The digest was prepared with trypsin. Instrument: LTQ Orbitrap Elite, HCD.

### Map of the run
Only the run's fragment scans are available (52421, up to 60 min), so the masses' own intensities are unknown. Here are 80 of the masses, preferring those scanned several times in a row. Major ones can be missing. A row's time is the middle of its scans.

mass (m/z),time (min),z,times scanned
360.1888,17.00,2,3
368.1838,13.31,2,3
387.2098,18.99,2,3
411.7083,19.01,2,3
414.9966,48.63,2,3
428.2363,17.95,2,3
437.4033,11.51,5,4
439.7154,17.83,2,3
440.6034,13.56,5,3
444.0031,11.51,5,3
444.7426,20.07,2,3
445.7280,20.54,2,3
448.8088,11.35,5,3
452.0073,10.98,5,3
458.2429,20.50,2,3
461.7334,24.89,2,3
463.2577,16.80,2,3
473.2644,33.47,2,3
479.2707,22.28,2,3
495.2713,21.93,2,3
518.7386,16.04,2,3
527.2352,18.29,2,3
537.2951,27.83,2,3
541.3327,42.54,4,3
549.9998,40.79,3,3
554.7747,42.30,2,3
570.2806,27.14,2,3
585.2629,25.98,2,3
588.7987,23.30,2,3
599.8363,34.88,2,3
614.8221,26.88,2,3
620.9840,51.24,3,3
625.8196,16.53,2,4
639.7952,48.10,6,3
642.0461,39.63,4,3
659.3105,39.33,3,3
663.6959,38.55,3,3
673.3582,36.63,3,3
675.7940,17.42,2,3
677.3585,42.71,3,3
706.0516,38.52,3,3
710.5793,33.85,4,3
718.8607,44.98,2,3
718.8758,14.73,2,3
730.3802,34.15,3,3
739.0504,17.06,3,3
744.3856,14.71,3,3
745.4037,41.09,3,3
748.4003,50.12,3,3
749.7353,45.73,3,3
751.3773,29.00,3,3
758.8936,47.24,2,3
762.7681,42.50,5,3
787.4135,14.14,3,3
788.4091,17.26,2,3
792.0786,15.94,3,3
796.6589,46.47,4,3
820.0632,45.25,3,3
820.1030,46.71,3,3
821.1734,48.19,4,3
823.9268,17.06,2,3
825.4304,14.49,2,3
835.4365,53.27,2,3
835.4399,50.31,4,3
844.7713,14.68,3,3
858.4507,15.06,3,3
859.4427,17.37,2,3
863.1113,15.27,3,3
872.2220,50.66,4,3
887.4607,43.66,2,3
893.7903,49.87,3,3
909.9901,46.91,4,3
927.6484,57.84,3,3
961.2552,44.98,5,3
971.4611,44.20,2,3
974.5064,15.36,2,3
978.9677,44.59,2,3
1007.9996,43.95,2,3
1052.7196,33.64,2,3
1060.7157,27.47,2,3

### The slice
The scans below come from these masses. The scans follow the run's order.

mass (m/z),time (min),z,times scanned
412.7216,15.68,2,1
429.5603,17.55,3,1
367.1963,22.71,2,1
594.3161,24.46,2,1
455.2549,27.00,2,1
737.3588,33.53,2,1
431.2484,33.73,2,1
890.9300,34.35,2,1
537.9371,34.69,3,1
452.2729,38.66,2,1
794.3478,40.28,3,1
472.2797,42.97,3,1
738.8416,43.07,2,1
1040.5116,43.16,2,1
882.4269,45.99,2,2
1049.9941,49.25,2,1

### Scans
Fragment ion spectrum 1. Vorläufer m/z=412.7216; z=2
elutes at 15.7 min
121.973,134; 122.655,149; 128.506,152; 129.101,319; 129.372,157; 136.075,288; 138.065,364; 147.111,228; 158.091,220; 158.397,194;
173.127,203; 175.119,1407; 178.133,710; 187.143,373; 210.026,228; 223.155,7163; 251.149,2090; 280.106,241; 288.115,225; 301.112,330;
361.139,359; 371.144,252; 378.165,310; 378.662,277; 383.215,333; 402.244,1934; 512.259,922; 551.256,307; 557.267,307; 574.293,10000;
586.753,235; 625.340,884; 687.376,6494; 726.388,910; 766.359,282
Interpretation: HIGDQVR, secure, 98%
Fragment annotation: 175.119: y1 | 402.244: y3 | 574.293: y5 | 687.376: y6 | 251.149: b2 | 551.256: b5 | 158.091: y1-NH3 | 557.267: y5-NH3 | 223.155: a2 | 301.112: GDQ internal

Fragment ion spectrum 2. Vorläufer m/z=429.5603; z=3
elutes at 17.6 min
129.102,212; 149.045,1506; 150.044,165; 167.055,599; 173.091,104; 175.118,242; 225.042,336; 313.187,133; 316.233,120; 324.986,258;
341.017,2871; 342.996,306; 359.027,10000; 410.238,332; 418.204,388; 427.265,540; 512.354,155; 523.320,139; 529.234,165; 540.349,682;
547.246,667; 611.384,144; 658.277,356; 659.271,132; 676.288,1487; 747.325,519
Interpretation: KVAQLAEENER, secure, 99%
Fragment annotation: 175.118: y1 | 418.204: y3 | 547.246: y4 | 676.288: y5 | 747.325: y6 | 427.265: b4 | 540.349: b5 | 611.384: b6 | 529.234: y4-H2O | 658.277: y5-H2O | 410.238: b4-NH3 | 523.320: b5-NH3 | 512.354: a5 | 313.187: AQL internal

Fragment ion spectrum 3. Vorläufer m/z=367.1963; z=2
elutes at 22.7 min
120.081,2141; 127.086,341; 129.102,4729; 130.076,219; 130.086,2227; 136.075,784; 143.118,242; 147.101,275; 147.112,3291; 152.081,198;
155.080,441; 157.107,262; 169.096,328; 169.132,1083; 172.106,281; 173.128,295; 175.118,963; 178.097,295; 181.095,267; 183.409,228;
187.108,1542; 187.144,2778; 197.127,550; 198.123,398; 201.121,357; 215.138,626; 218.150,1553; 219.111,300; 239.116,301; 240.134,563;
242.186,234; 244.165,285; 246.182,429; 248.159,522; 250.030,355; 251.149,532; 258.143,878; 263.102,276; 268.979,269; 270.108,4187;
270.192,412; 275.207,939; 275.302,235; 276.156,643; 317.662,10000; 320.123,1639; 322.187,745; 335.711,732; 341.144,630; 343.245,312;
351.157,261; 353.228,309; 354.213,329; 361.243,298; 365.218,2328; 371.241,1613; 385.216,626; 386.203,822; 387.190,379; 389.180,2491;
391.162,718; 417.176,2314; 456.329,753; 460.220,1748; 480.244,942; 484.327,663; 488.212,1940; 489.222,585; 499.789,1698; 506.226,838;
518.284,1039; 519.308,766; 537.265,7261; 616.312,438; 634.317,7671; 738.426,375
Interpretation: VPGDFAK, secure, 99%
Fragment annotation: 147.112: y1 | 218.150: y2 | 365.218: y3 | 480.244: y4 | 537.265: y5 | 634.317: y6 | 317.662: y6++ | 197.127: b2 | 129.102: y1-H2O | 130.086: y1-NH3 | 201.121: y2-NH3 | 616.312: y6-H2O | 169.132: a2 | 127.086: PG-CO internal | 155.080: PG internal | 219.111: FA internal | 263.102: DF internal | 270.108: PGD internal | 320.123: GDF internal | 391.162: GDFA internal | 417.176: PGDF internal | 488.212: PGDFA internal | 120.081: imm F

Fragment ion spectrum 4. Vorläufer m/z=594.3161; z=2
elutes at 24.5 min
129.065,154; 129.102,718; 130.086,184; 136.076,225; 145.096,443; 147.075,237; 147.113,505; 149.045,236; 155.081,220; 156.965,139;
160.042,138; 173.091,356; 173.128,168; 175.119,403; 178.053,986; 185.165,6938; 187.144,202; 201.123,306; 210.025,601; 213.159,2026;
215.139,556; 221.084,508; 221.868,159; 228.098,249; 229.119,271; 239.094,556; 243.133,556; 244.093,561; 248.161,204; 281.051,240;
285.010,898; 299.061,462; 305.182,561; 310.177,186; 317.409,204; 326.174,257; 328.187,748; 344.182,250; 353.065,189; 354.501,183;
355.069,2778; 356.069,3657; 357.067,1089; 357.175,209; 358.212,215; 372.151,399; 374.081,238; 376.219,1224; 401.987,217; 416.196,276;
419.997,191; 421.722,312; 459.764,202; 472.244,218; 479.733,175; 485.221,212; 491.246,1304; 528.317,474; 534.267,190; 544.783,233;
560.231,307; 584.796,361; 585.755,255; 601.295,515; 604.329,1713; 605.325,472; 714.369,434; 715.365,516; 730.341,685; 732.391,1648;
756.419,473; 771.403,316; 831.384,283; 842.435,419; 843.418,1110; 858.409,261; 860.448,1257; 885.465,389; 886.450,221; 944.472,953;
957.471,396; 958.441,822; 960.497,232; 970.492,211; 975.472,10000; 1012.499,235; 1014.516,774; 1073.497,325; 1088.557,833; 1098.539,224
Interpretation: VIDQQLDAGTK, secure, 99%
Fragment annotation: 147.113: y1 | 248.161: y2 | 305.182: y3 | 376.219: y4 | 491.246: y5 | 604.329: y6 | 732.391: y7 | 860.448: y8 | 975.472: y9 | 1088.557: y10 | 544.783: y10++ | 213.159: b2 | 328.187: b3 | 129.102: y1-H2O | 130.086: y1-NH3 | 358.212: y4-H2O | 715.365: y7-NH3 | 842.435: y8-H2O | 843.418: y8-NH3 | 421.722: y8-H2O++ | 957.471: y9-H2O | 958.441: y9-NH3 | 310.177: b3-H2O | 185.165: a2 | 129.065: AG internal | 201.123: ID-CO internal | 229.119: ID internal | 244.093: DQ internal | 357.175: IDQ internal | 372.151: DQQ internal

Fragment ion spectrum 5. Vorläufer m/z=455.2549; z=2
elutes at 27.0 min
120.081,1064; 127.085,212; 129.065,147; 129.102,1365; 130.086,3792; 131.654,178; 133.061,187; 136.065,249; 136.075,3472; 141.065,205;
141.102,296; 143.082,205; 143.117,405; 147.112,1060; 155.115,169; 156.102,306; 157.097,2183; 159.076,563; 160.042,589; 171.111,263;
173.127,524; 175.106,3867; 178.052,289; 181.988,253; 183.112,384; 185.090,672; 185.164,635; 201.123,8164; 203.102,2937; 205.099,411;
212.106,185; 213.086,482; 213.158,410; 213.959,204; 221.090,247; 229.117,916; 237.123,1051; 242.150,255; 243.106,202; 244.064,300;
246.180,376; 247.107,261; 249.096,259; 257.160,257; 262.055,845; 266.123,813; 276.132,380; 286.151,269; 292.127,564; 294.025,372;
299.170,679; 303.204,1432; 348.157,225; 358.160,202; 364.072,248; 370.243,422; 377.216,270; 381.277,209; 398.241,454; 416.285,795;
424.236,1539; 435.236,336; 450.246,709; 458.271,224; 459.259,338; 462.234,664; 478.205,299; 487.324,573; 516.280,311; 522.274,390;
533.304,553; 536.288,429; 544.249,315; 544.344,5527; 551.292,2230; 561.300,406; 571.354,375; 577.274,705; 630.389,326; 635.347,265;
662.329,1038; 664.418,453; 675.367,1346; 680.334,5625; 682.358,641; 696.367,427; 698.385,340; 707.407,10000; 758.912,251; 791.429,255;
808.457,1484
Interpretation: TTYGALGVK, secure, 99%
Fragment annotation: 147.112: y1 | 246.180: y2 | 303.204: y3 | 416.285: y4 | 487.324: y5 | 544.344: y6 | 707.407: y7 | 808.457: y8 | 203.102: b2 | 129.102: y1-H2O | 130.086: y1-NH3 | 791.429: y8-NH3 | 185.090: b2-H2O | 348.157: b3-H2O | 175.106: a2 | 129.065: GA internal | 143.117: LG-CO internal | 157.097: GV internal | 171.111: LG internal | 221.090: YG internal | 242.150: GAL internal | 292.127: YGA internal | 299.170: GALG internal | 136.075: imm Y

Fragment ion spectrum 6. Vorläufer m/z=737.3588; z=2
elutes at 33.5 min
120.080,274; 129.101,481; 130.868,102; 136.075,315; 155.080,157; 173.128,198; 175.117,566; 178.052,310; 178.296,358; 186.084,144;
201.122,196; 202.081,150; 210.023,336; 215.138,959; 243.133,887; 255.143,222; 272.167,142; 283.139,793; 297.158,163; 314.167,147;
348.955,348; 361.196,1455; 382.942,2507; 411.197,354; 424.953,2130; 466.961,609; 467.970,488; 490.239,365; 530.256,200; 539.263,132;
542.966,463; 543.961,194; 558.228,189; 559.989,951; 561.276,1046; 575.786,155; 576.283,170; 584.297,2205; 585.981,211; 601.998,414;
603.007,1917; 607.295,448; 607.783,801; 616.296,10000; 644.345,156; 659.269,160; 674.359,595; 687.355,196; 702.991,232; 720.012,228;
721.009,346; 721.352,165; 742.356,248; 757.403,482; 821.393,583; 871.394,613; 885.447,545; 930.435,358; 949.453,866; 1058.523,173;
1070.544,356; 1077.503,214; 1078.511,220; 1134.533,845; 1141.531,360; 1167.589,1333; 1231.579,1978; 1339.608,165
Interpretation: IEPGQQM[Oxidation]IAEWR, secure, 99%
Fragment annotation: 175.117: y1 | 361.196: y2 | 490.239: y3 | 561.276: y4 | 674.359: y5 | 821.393: y6 | 411.197: y6++ | 949.453: y7 | 1077.503: y8 | 539.263: y8++ | 1134.533: y9 | 1231.579: y10 | 616.296: y10++ | 243.133: b2 | 885.447: y7-CH4SO | 530.256: y8-H2O++ | 1167.589: y10-CH4SO | 584.297: y10-CH4SO++ | 607.295: y10-H2O++ | 607.783: y10-NH3++ | 215.138: a2 | 155.080: PG internal | 283.139: PGQ internal | 314.167: IAE internal | 558.228: PGQQM[Oxidation] internal | 1078.511: y8 isotope

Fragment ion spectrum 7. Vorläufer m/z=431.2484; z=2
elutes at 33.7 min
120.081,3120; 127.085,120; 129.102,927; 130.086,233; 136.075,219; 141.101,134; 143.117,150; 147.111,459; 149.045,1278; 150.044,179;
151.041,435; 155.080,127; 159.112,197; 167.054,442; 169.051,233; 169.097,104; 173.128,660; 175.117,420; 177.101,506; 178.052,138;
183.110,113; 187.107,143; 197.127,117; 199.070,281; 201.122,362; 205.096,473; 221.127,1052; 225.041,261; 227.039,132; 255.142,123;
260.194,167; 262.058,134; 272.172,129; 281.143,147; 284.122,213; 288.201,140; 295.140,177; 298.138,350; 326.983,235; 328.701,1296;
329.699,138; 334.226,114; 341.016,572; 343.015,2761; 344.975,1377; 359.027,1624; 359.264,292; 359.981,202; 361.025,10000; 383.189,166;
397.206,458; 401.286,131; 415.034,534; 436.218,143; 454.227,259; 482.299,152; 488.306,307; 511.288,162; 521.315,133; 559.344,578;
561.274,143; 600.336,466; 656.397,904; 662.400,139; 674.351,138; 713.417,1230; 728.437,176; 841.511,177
Interpretation: FGPAEVLK selected as M+1, secure, 99%
Fragment annotation: 147.111: y1 | 260.194: y2 | 359.264: y3 | 488.306: y4 | 559.344: y5 | 656.397: y6 | 328.701: y6++ | 713.417: y7 | 205.096: b2 | 129.102: y1-H2O | 130.086: y1-NH3 | 177.101: a2 | 298.138: PAE internal | 397.206: PAEV internal | 120.081: imm F

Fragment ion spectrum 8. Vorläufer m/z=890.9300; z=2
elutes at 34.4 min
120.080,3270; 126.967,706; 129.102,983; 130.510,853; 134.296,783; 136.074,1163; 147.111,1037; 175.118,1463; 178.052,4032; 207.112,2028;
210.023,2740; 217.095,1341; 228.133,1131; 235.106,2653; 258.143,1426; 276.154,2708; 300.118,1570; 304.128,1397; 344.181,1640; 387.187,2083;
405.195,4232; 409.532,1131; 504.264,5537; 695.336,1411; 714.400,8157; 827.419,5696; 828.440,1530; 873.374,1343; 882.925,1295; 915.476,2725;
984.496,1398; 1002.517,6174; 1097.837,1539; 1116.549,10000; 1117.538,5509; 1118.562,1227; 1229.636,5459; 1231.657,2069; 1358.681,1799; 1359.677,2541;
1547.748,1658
Interpretation: FSSTELNSSNPIVEEK, secure, 99%
Fragment annotation: 147.111: y1 | 276.154: y2 | 405.195: y3 | 504.264: y4 | 714.400: y6 | 828.440: y7 | 915.476: y8 | 1002.517: y9 | 1116.549: y10 | 1229.636: y11 | 1358.681: y12 | 235.106: b2 | 129.102: y1-H2O | 258.143: y2-H2O | 387.187: y3-H2O | 984.496: y9-H2O | 217.095: b2-H2O | 304.128: b3-H2O | 207.112: a2 | 228.133: LN internal | 344.181: TEL internal | 120.080: imm F | 1359.677: y12 isotope

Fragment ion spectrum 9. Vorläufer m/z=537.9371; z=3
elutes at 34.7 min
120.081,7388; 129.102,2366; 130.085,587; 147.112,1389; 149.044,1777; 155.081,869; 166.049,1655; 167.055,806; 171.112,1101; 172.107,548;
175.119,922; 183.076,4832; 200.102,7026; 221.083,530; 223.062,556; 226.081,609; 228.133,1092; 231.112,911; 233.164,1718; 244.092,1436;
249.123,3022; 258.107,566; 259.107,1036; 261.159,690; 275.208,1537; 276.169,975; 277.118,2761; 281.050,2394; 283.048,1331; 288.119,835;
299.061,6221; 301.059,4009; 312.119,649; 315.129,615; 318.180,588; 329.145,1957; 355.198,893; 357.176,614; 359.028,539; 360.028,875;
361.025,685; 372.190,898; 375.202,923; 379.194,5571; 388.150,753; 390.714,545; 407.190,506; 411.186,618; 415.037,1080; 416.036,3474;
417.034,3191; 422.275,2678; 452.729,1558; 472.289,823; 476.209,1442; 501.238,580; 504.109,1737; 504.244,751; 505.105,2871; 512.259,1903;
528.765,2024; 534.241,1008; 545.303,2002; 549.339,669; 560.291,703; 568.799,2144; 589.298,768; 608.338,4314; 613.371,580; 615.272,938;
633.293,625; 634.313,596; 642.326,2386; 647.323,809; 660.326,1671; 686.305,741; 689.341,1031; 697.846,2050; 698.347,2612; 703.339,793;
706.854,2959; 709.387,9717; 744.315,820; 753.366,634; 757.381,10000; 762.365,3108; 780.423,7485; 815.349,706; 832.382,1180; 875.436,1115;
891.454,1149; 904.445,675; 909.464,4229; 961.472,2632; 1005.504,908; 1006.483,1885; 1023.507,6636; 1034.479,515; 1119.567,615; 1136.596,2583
Interpretation: AQEFLNEATADFKK, secure, 99%
Fragment annotation: 147.112: y1 | 275.208: y2 | 422.275: y3 | 608.338: y5 | 709.387: y6 | 355.198: y6++ | 780.423: y7 | 390.714: y7++ | 909.464: y8 | 1023.507: y9 | 512.259: y9++ | 1136.596: y10 | 568.799: y10++ | 706.854: y12++ | 200.102: b2 | 329.145: b3 | 476.209: b4 | 589.298: b5 | 703.339: b6 | 832.382: b7 | 129.102: y1-H2O | 130.085: y1-NH3 | 891.454: y8-H2O | 1005.504: y9-H2O | 1006.483: y9-NH3 | 1119.567: y10-NH3 | 560.291: y10-NH3++ | 697.846: y12-H2O++ | 698.347: y12-NH3++ | 762.365: y13-NH3++ | 183.076: b2-NH3 | 312.119: b3-NH3 | 815.349: b7-NH3 | 172.107: a2 | 226.081: NE-H2O internal | 228.133: LN internal | 233.164: FL-CO internal | 244.092: NE internal | 249.123: EF-CO internal | 258.107: QE internal | 259.107: EF-H2O internal | 261.159: FL internal | 276.169: FK internal | 277.118: EF internal | 288.119: TAD internal | 315.129: NEA internal | 357.176: LNE internal | 375.202: FLN internal | 504.244: EFLN internal | 120.081: imm F

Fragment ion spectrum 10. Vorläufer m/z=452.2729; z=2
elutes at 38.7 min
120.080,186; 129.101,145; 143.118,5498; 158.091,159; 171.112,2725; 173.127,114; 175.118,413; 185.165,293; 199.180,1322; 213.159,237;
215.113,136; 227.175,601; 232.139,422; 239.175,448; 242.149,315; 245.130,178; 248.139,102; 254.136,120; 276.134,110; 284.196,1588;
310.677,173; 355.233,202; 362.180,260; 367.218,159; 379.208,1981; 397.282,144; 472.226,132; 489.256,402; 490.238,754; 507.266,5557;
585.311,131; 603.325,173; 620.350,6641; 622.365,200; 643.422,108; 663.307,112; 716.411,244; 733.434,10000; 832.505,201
Interpretation: AVLLQFGR, secure, 99%
Fragment annotation: 175.118: y1 | 232.139: y2 | 379.208: y3 | 507.266: y4 | 254.136: y4++ | 620.350: y5 | 310.677: y5++ | 733.434: y6 | 367.218: y6++ | 832.505: y7 | 171.112: b2 | 284.196: b3 | 397.282: b4 | 158.091: y1-NH3 | 215.113: y2-NH3 | 362.180: y3-NH3 | 489.256: y4-H2O | 490.238: y4-NH3 | 603.325: y5-NH3 | 716.411: y6-NH3 | 143.118: a2 | 185.165: VL-CO internal | 199.180: LL-CO internal | 213.159: VL internal | 227.175: LL internal | 242.149: LQ internal | 248.139: QF-CO internal | 276.134: QF internal | 355.233: LLQ internal | 120.080: imm F

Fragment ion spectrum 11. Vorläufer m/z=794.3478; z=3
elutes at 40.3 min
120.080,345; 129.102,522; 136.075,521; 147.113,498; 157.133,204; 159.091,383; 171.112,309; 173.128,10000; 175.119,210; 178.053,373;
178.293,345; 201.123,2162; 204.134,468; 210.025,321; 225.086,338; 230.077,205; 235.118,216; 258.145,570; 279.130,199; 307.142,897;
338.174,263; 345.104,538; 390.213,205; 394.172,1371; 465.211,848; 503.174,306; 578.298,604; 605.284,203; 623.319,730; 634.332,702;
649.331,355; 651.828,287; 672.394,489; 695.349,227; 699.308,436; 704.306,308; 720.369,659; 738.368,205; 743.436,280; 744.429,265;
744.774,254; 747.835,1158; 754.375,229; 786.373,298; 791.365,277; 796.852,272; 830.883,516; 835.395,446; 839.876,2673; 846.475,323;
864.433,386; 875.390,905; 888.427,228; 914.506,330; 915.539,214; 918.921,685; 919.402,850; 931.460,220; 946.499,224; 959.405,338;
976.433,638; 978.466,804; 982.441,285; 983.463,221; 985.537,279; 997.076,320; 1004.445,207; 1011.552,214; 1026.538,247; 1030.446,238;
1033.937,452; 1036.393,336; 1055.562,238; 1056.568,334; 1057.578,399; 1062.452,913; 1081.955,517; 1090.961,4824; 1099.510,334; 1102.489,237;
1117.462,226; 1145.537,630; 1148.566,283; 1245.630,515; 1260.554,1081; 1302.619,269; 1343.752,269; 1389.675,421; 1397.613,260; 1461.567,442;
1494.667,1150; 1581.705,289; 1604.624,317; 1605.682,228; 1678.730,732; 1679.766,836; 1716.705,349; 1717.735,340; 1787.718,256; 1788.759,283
Interpretation: SLGGDDSAPSPHDYFDAALASC[Carbamidomethyl]K, secure, 99%
Fragment annotation: 147.113: y1 | 307.142: y2 | 394.172: y3 | 465.211: y4 | 578.298: y5 | 649.331: y6 | 720.369: y7 | 835.395: y8 | 1145.537: y10 | 1260.554: y11 | 1397.613: y12 | 699.308: y12++ | 1494.667: y13 | 747.835: y13++ | 1581.705: y14 | 1678.730: y15 | 839.876: y15++ | 875.390: y16++ | 918.921: y17++ | 976.433: y18++ | 1033.937: y19++ | 1062.452: y20++ | 1090.961: y21++ | 201.123: b2 | 258.145: b3 | 129.102: y1-H2O | 830.883: y15-H2O++ | 1081.955: y21-H2O++ | 173.128: a2 | 171.112: LG internal | 230.077: GGD internal | 235.118: PH internal | 345.104: GGDD internal | 120.080: imm F | 136.075: imm Y

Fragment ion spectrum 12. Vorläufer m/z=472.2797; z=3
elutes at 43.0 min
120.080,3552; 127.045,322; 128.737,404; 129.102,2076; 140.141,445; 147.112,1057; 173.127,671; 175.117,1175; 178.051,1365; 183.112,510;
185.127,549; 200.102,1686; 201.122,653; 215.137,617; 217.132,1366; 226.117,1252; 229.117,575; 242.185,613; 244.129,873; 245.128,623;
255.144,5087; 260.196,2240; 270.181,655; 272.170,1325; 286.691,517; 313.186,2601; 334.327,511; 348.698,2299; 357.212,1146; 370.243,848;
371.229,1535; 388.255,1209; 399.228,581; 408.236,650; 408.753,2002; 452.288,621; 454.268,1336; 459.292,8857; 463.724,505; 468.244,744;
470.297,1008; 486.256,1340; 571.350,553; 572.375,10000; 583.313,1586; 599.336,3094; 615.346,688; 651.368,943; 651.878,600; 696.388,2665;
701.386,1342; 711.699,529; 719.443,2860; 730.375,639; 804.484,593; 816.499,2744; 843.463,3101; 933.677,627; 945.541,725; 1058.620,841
Interpretation: LDKLEPFLAQLK, secure, 99%
Fragment annotation: 147.112: y1 | 260.196: y2 | 388.255: y3 | 459.292: y4 | 572.375: y5 | 286.691: y5++ | 719.443: y6 | 816.499: y7 | 408.753: y7++ | 945.541: y8 | 1058.620: y9 | 229.117: b2 | 357.212: b3 | 470.297: b4 | 599.336: b5 | 696.388: b6 | 348.698: b6++ | 843.463: b7 | 129.102: y1-H2O | 242.185: y2-H2O | 370.243: y3-H2O | 371.229: y3-NH3 | 452.288: b4-H2O | 201.122: a2 | 185.127: LA internal | 200.102: AQ internal | 217.132: PF-CO internal | 244.129: DK internal | 245.128: PF internal | 313.186: LAQ internal | 486.256: DKLE internal | 120.080: imm F

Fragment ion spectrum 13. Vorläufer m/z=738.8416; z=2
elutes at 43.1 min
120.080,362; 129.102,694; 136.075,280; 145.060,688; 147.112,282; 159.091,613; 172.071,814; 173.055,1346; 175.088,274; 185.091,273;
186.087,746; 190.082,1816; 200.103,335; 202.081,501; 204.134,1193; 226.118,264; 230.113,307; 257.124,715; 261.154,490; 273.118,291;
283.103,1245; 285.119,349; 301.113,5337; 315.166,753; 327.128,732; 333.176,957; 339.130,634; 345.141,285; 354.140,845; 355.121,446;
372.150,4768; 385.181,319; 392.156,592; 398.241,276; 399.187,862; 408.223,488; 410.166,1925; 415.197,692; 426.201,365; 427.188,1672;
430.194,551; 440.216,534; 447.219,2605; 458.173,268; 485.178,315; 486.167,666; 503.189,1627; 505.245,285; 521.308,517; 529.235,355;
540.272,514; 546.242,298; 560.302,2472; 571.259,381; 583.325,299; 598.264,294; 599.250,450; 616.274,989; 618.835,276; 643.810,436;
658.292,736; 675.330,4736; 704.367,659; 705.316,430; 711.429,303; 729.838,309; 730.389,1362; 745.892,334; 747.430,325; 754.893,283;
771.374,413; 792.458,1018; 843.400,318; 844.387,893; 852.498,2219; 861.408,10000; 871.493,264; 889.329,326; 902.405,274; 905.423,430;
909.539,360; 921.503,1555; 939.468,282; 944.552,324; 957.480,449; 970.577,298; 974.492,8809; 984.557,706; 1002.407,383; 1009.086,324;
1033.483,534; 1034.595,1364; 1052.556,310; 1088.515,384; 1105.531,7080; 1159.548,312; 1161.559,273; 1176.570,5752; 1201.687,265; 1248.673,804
Interpretation: DGQAMLWDLNEGK, secure, 99%
Fragment annotation: 147.112: y1 | 204.134: y2 | 333.176: y3 | 447.219: y4 | 560.302: y5 | 675.330: y6 | 861.408: y7 | 974.492: y8 | 1105.531: y9 | 1176.570: y10 | 173.055: b2 | 301.113: b3 | 372.150: b4 | 503.189: b5 | 616.274: b6 | 129.102: y1-H2O | 315.166: y3-H2O | 430.194: y4-NH3 | 843.400: y7-H2O | 844.387: y7-NH3 | 1088.515: y9-NH3 | 1159.548: y10-NH3 | 643.810: y11-H2O++ | 283.103: b3-H2O | 354.140: b4-H2O | 355.121: b4-NH3 | 485.178: b5-H2O | 486.167: b5-NH3 | 598.264: b6-H2O | 599.250: b6-NH3 | 145.060: a2 | 273.118: a3 | 729.838: precursor-H2O++ | 186.087: GQ internal | 200.103: QA internal | 257.124: GQA internal | 415.197: LWD internal | 529.235: WDLN internal | 159.091: imm W

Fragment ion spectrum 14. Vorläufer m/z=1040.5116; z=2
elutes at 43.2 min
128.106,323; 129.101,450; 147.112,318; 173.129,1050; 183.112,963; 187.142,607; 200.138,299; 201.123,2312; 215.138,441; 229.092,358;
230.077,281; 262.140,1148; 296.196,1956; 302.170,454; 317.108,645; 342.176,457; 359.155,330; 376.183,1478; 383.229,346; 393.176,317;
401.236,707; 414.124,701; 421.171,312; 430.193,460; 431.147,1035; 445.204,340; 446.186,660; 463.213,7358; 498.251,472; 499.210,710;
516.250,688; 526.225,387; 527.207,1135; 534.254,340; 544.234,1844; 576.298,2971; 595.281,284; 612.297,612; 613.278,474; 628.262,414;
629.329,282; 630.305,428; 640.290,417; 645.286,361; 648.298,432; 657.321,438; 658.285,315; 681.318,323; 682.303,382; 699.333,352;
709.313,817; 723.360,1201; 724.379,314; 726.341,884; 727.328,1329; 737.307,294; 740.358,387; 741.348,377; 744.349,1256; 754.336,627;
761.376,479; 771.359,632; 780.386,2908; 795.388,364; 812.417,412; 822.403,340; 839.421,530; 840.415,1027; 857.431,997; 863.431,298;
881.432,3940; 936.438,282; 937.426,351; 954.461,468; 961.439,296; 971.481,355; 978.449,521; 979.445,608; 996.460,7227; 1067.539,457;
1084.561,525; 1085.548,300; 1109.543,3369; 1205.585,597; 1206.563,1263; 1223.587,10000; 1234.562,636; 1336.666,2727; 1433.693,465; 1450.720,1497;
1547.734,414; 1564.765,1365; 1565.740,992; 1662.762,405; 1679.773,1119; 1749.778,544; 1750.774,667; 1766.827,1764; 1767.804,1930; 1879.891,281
Interpretation: VTISDNNINIDTGFISNDK, secure, 99%
Fragment annotation: 147.112: y1 | 262.140: y2 | 376.183: y3 | 463.213: y4 | 576.298: y5 | 723.360: y6 | 780.386: y7 | 881.432: y8 | 996.460: y9 | 1109.543: y10 | 1223.587: y11 | 612.297: y11++ | 1336.666: y12 | 1450.720: y13 | 1564.765: y14 | 1679.773: y15 | 1766.827: y16 | 1879.891: y17 | 201.123: b2 | 401.236: b4 | 630.305: b6 | 744.349: b7 | 857.431: b8 | 971.481: b9 | 1084.561: b10 | 129.101: y1-H2O | 359.155: y3-NH3 | 445.204: y4-H2O | 446.186: y4-NH3 | 863.431: y8-H2O | 978.449: y9-H2O | 979.445: y9-NH3 | 1205.585: y11-H2O | 1206.563: y11-NH3 | 1433.693: y13-NH3 | 1547.734: y14-NH3 | 1662.762: y15-NH3 | 1749.778: y16-NH3 | 183.112: b2-H2O | 296.196: b3-H2O | 383.229: b4-H2O | 498.251: b5-H2O | 613.278: b6-NH3 | 726.341: b7-H2O | 727.328: b7-NH3 | 839.421: b8-H2O | 840.415: b8-NH3 | 954.461: b9-NH3 | 1067.539: b10-NH3 | 173.129: a2 | 187.142: TI-CO internal | 215.138: TI internal | 229.092: NN internal | 230.077: DN internal | 302.170: TIS internal | 317.108: SDN internal | 342.176: NNI internal | 421.171: DTGF internal | 430.193: ISDN internal | 431.147: SDNN internal | 1750.774: y16-NH3 isotope

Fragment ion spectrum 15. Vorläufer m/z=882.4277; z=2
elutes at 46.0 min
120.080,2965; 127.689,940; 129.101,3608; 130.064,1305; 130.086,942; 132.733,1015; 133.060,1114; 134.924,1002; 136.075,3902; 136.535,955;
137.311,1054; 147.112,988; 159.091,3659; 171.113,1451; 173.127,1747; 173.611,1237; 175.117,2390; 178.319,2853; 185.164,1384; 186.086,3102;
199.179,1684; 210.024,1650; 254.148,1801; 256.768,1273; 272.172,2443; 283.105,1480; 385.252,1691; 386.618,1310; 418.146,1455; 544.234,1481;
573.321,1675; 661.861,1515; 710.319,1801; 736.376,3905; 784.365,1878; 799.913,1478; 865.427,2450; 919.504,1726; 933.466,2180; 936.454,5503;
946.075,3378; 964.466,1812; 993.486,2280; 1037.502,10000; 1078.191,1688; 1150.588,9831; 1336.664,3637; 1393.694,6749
Interpretation: GQGQGWLTAEYGMLPR, secure, 99%
Fragment annotation: 175.117: y1 | 272.172: y2 | 385.252: y3 | 573.321: y5 | 736.376: y6 | 865.427: y7 | 936.454: y8 | 1037.502: y9 | 1150.588: y10 | 1336.664: y11 | 1393.694: y12 | 186.086: b2 | 710.319: b7-NH3 | 136.075: imm Y | 159.091: imm W

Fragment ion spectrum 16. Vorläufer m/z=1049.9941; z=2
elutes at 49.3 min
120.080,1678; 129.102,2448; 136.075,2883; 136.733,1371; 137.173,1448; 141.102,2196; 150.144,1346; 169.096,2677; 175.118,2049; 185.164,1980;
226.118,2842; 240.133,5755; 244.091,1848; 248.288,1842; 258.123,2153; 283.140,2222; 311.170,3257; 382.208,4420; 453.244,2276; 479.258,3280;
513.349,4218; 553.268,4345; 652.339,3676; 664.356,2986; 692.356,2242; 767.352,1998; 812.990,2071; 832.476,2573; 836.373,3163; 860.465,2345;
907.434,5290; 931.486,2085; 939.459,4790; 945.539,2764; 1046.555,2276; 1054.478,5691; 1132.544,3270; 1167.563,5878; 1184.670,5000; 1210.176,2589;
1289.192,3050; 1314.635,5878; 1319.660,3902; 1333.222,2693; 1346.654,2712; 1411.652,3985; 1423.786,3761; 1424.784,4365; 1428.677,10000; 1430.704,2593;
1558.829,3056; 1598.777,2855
Interpretation: AWDQGINFIDTADVYTGGR, secure, 99%
Fragment annotation: 175.118: y1 | 553.268: y5 | 652.339: y6 | 939.459: y9 | 1054.478: y10 | 1167.563: y11 | 1314.635: y12 | 1428.677: y13 | 1598.777: y15 | 258.123: b2 | 1411.652: y13-NH3 | 767.352: b7-H2O | 120.080: imm F | 136.075: imm Y

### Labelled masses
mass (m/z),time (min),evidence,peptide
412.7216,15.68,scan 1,HIGDQVR
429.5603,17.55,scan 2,KVAQLAEENER
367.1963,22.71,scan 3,VPGDFAK
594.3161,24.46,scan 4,VIDQQLDAGTK
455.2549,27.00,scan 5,TTYGALGVK
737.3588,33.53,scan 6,IEPGQQM[Oxidation]IAEWR
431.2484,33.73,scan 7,FGPAEVLK selected as M+1
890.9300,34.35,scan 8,FSSTELNSSNPIVEEK
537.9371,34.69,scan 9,AQEFLNEATADFKK
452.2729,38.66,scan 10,AVLLQFGR
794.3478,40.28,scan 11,SLGGDDSAPSPHDYFDAALASC[Carbamidomethyl]K
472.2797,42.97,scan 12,LDKLEPFLAQLK
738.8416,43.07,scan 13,DGQAMLWDLNEGK
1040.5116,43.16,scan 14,VTISDNNINIDTGFISNDK
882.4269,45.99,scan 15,GQGQGWLTAEYGMLPR
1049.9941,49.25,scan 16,AWDQGINFIDTADVYTGGR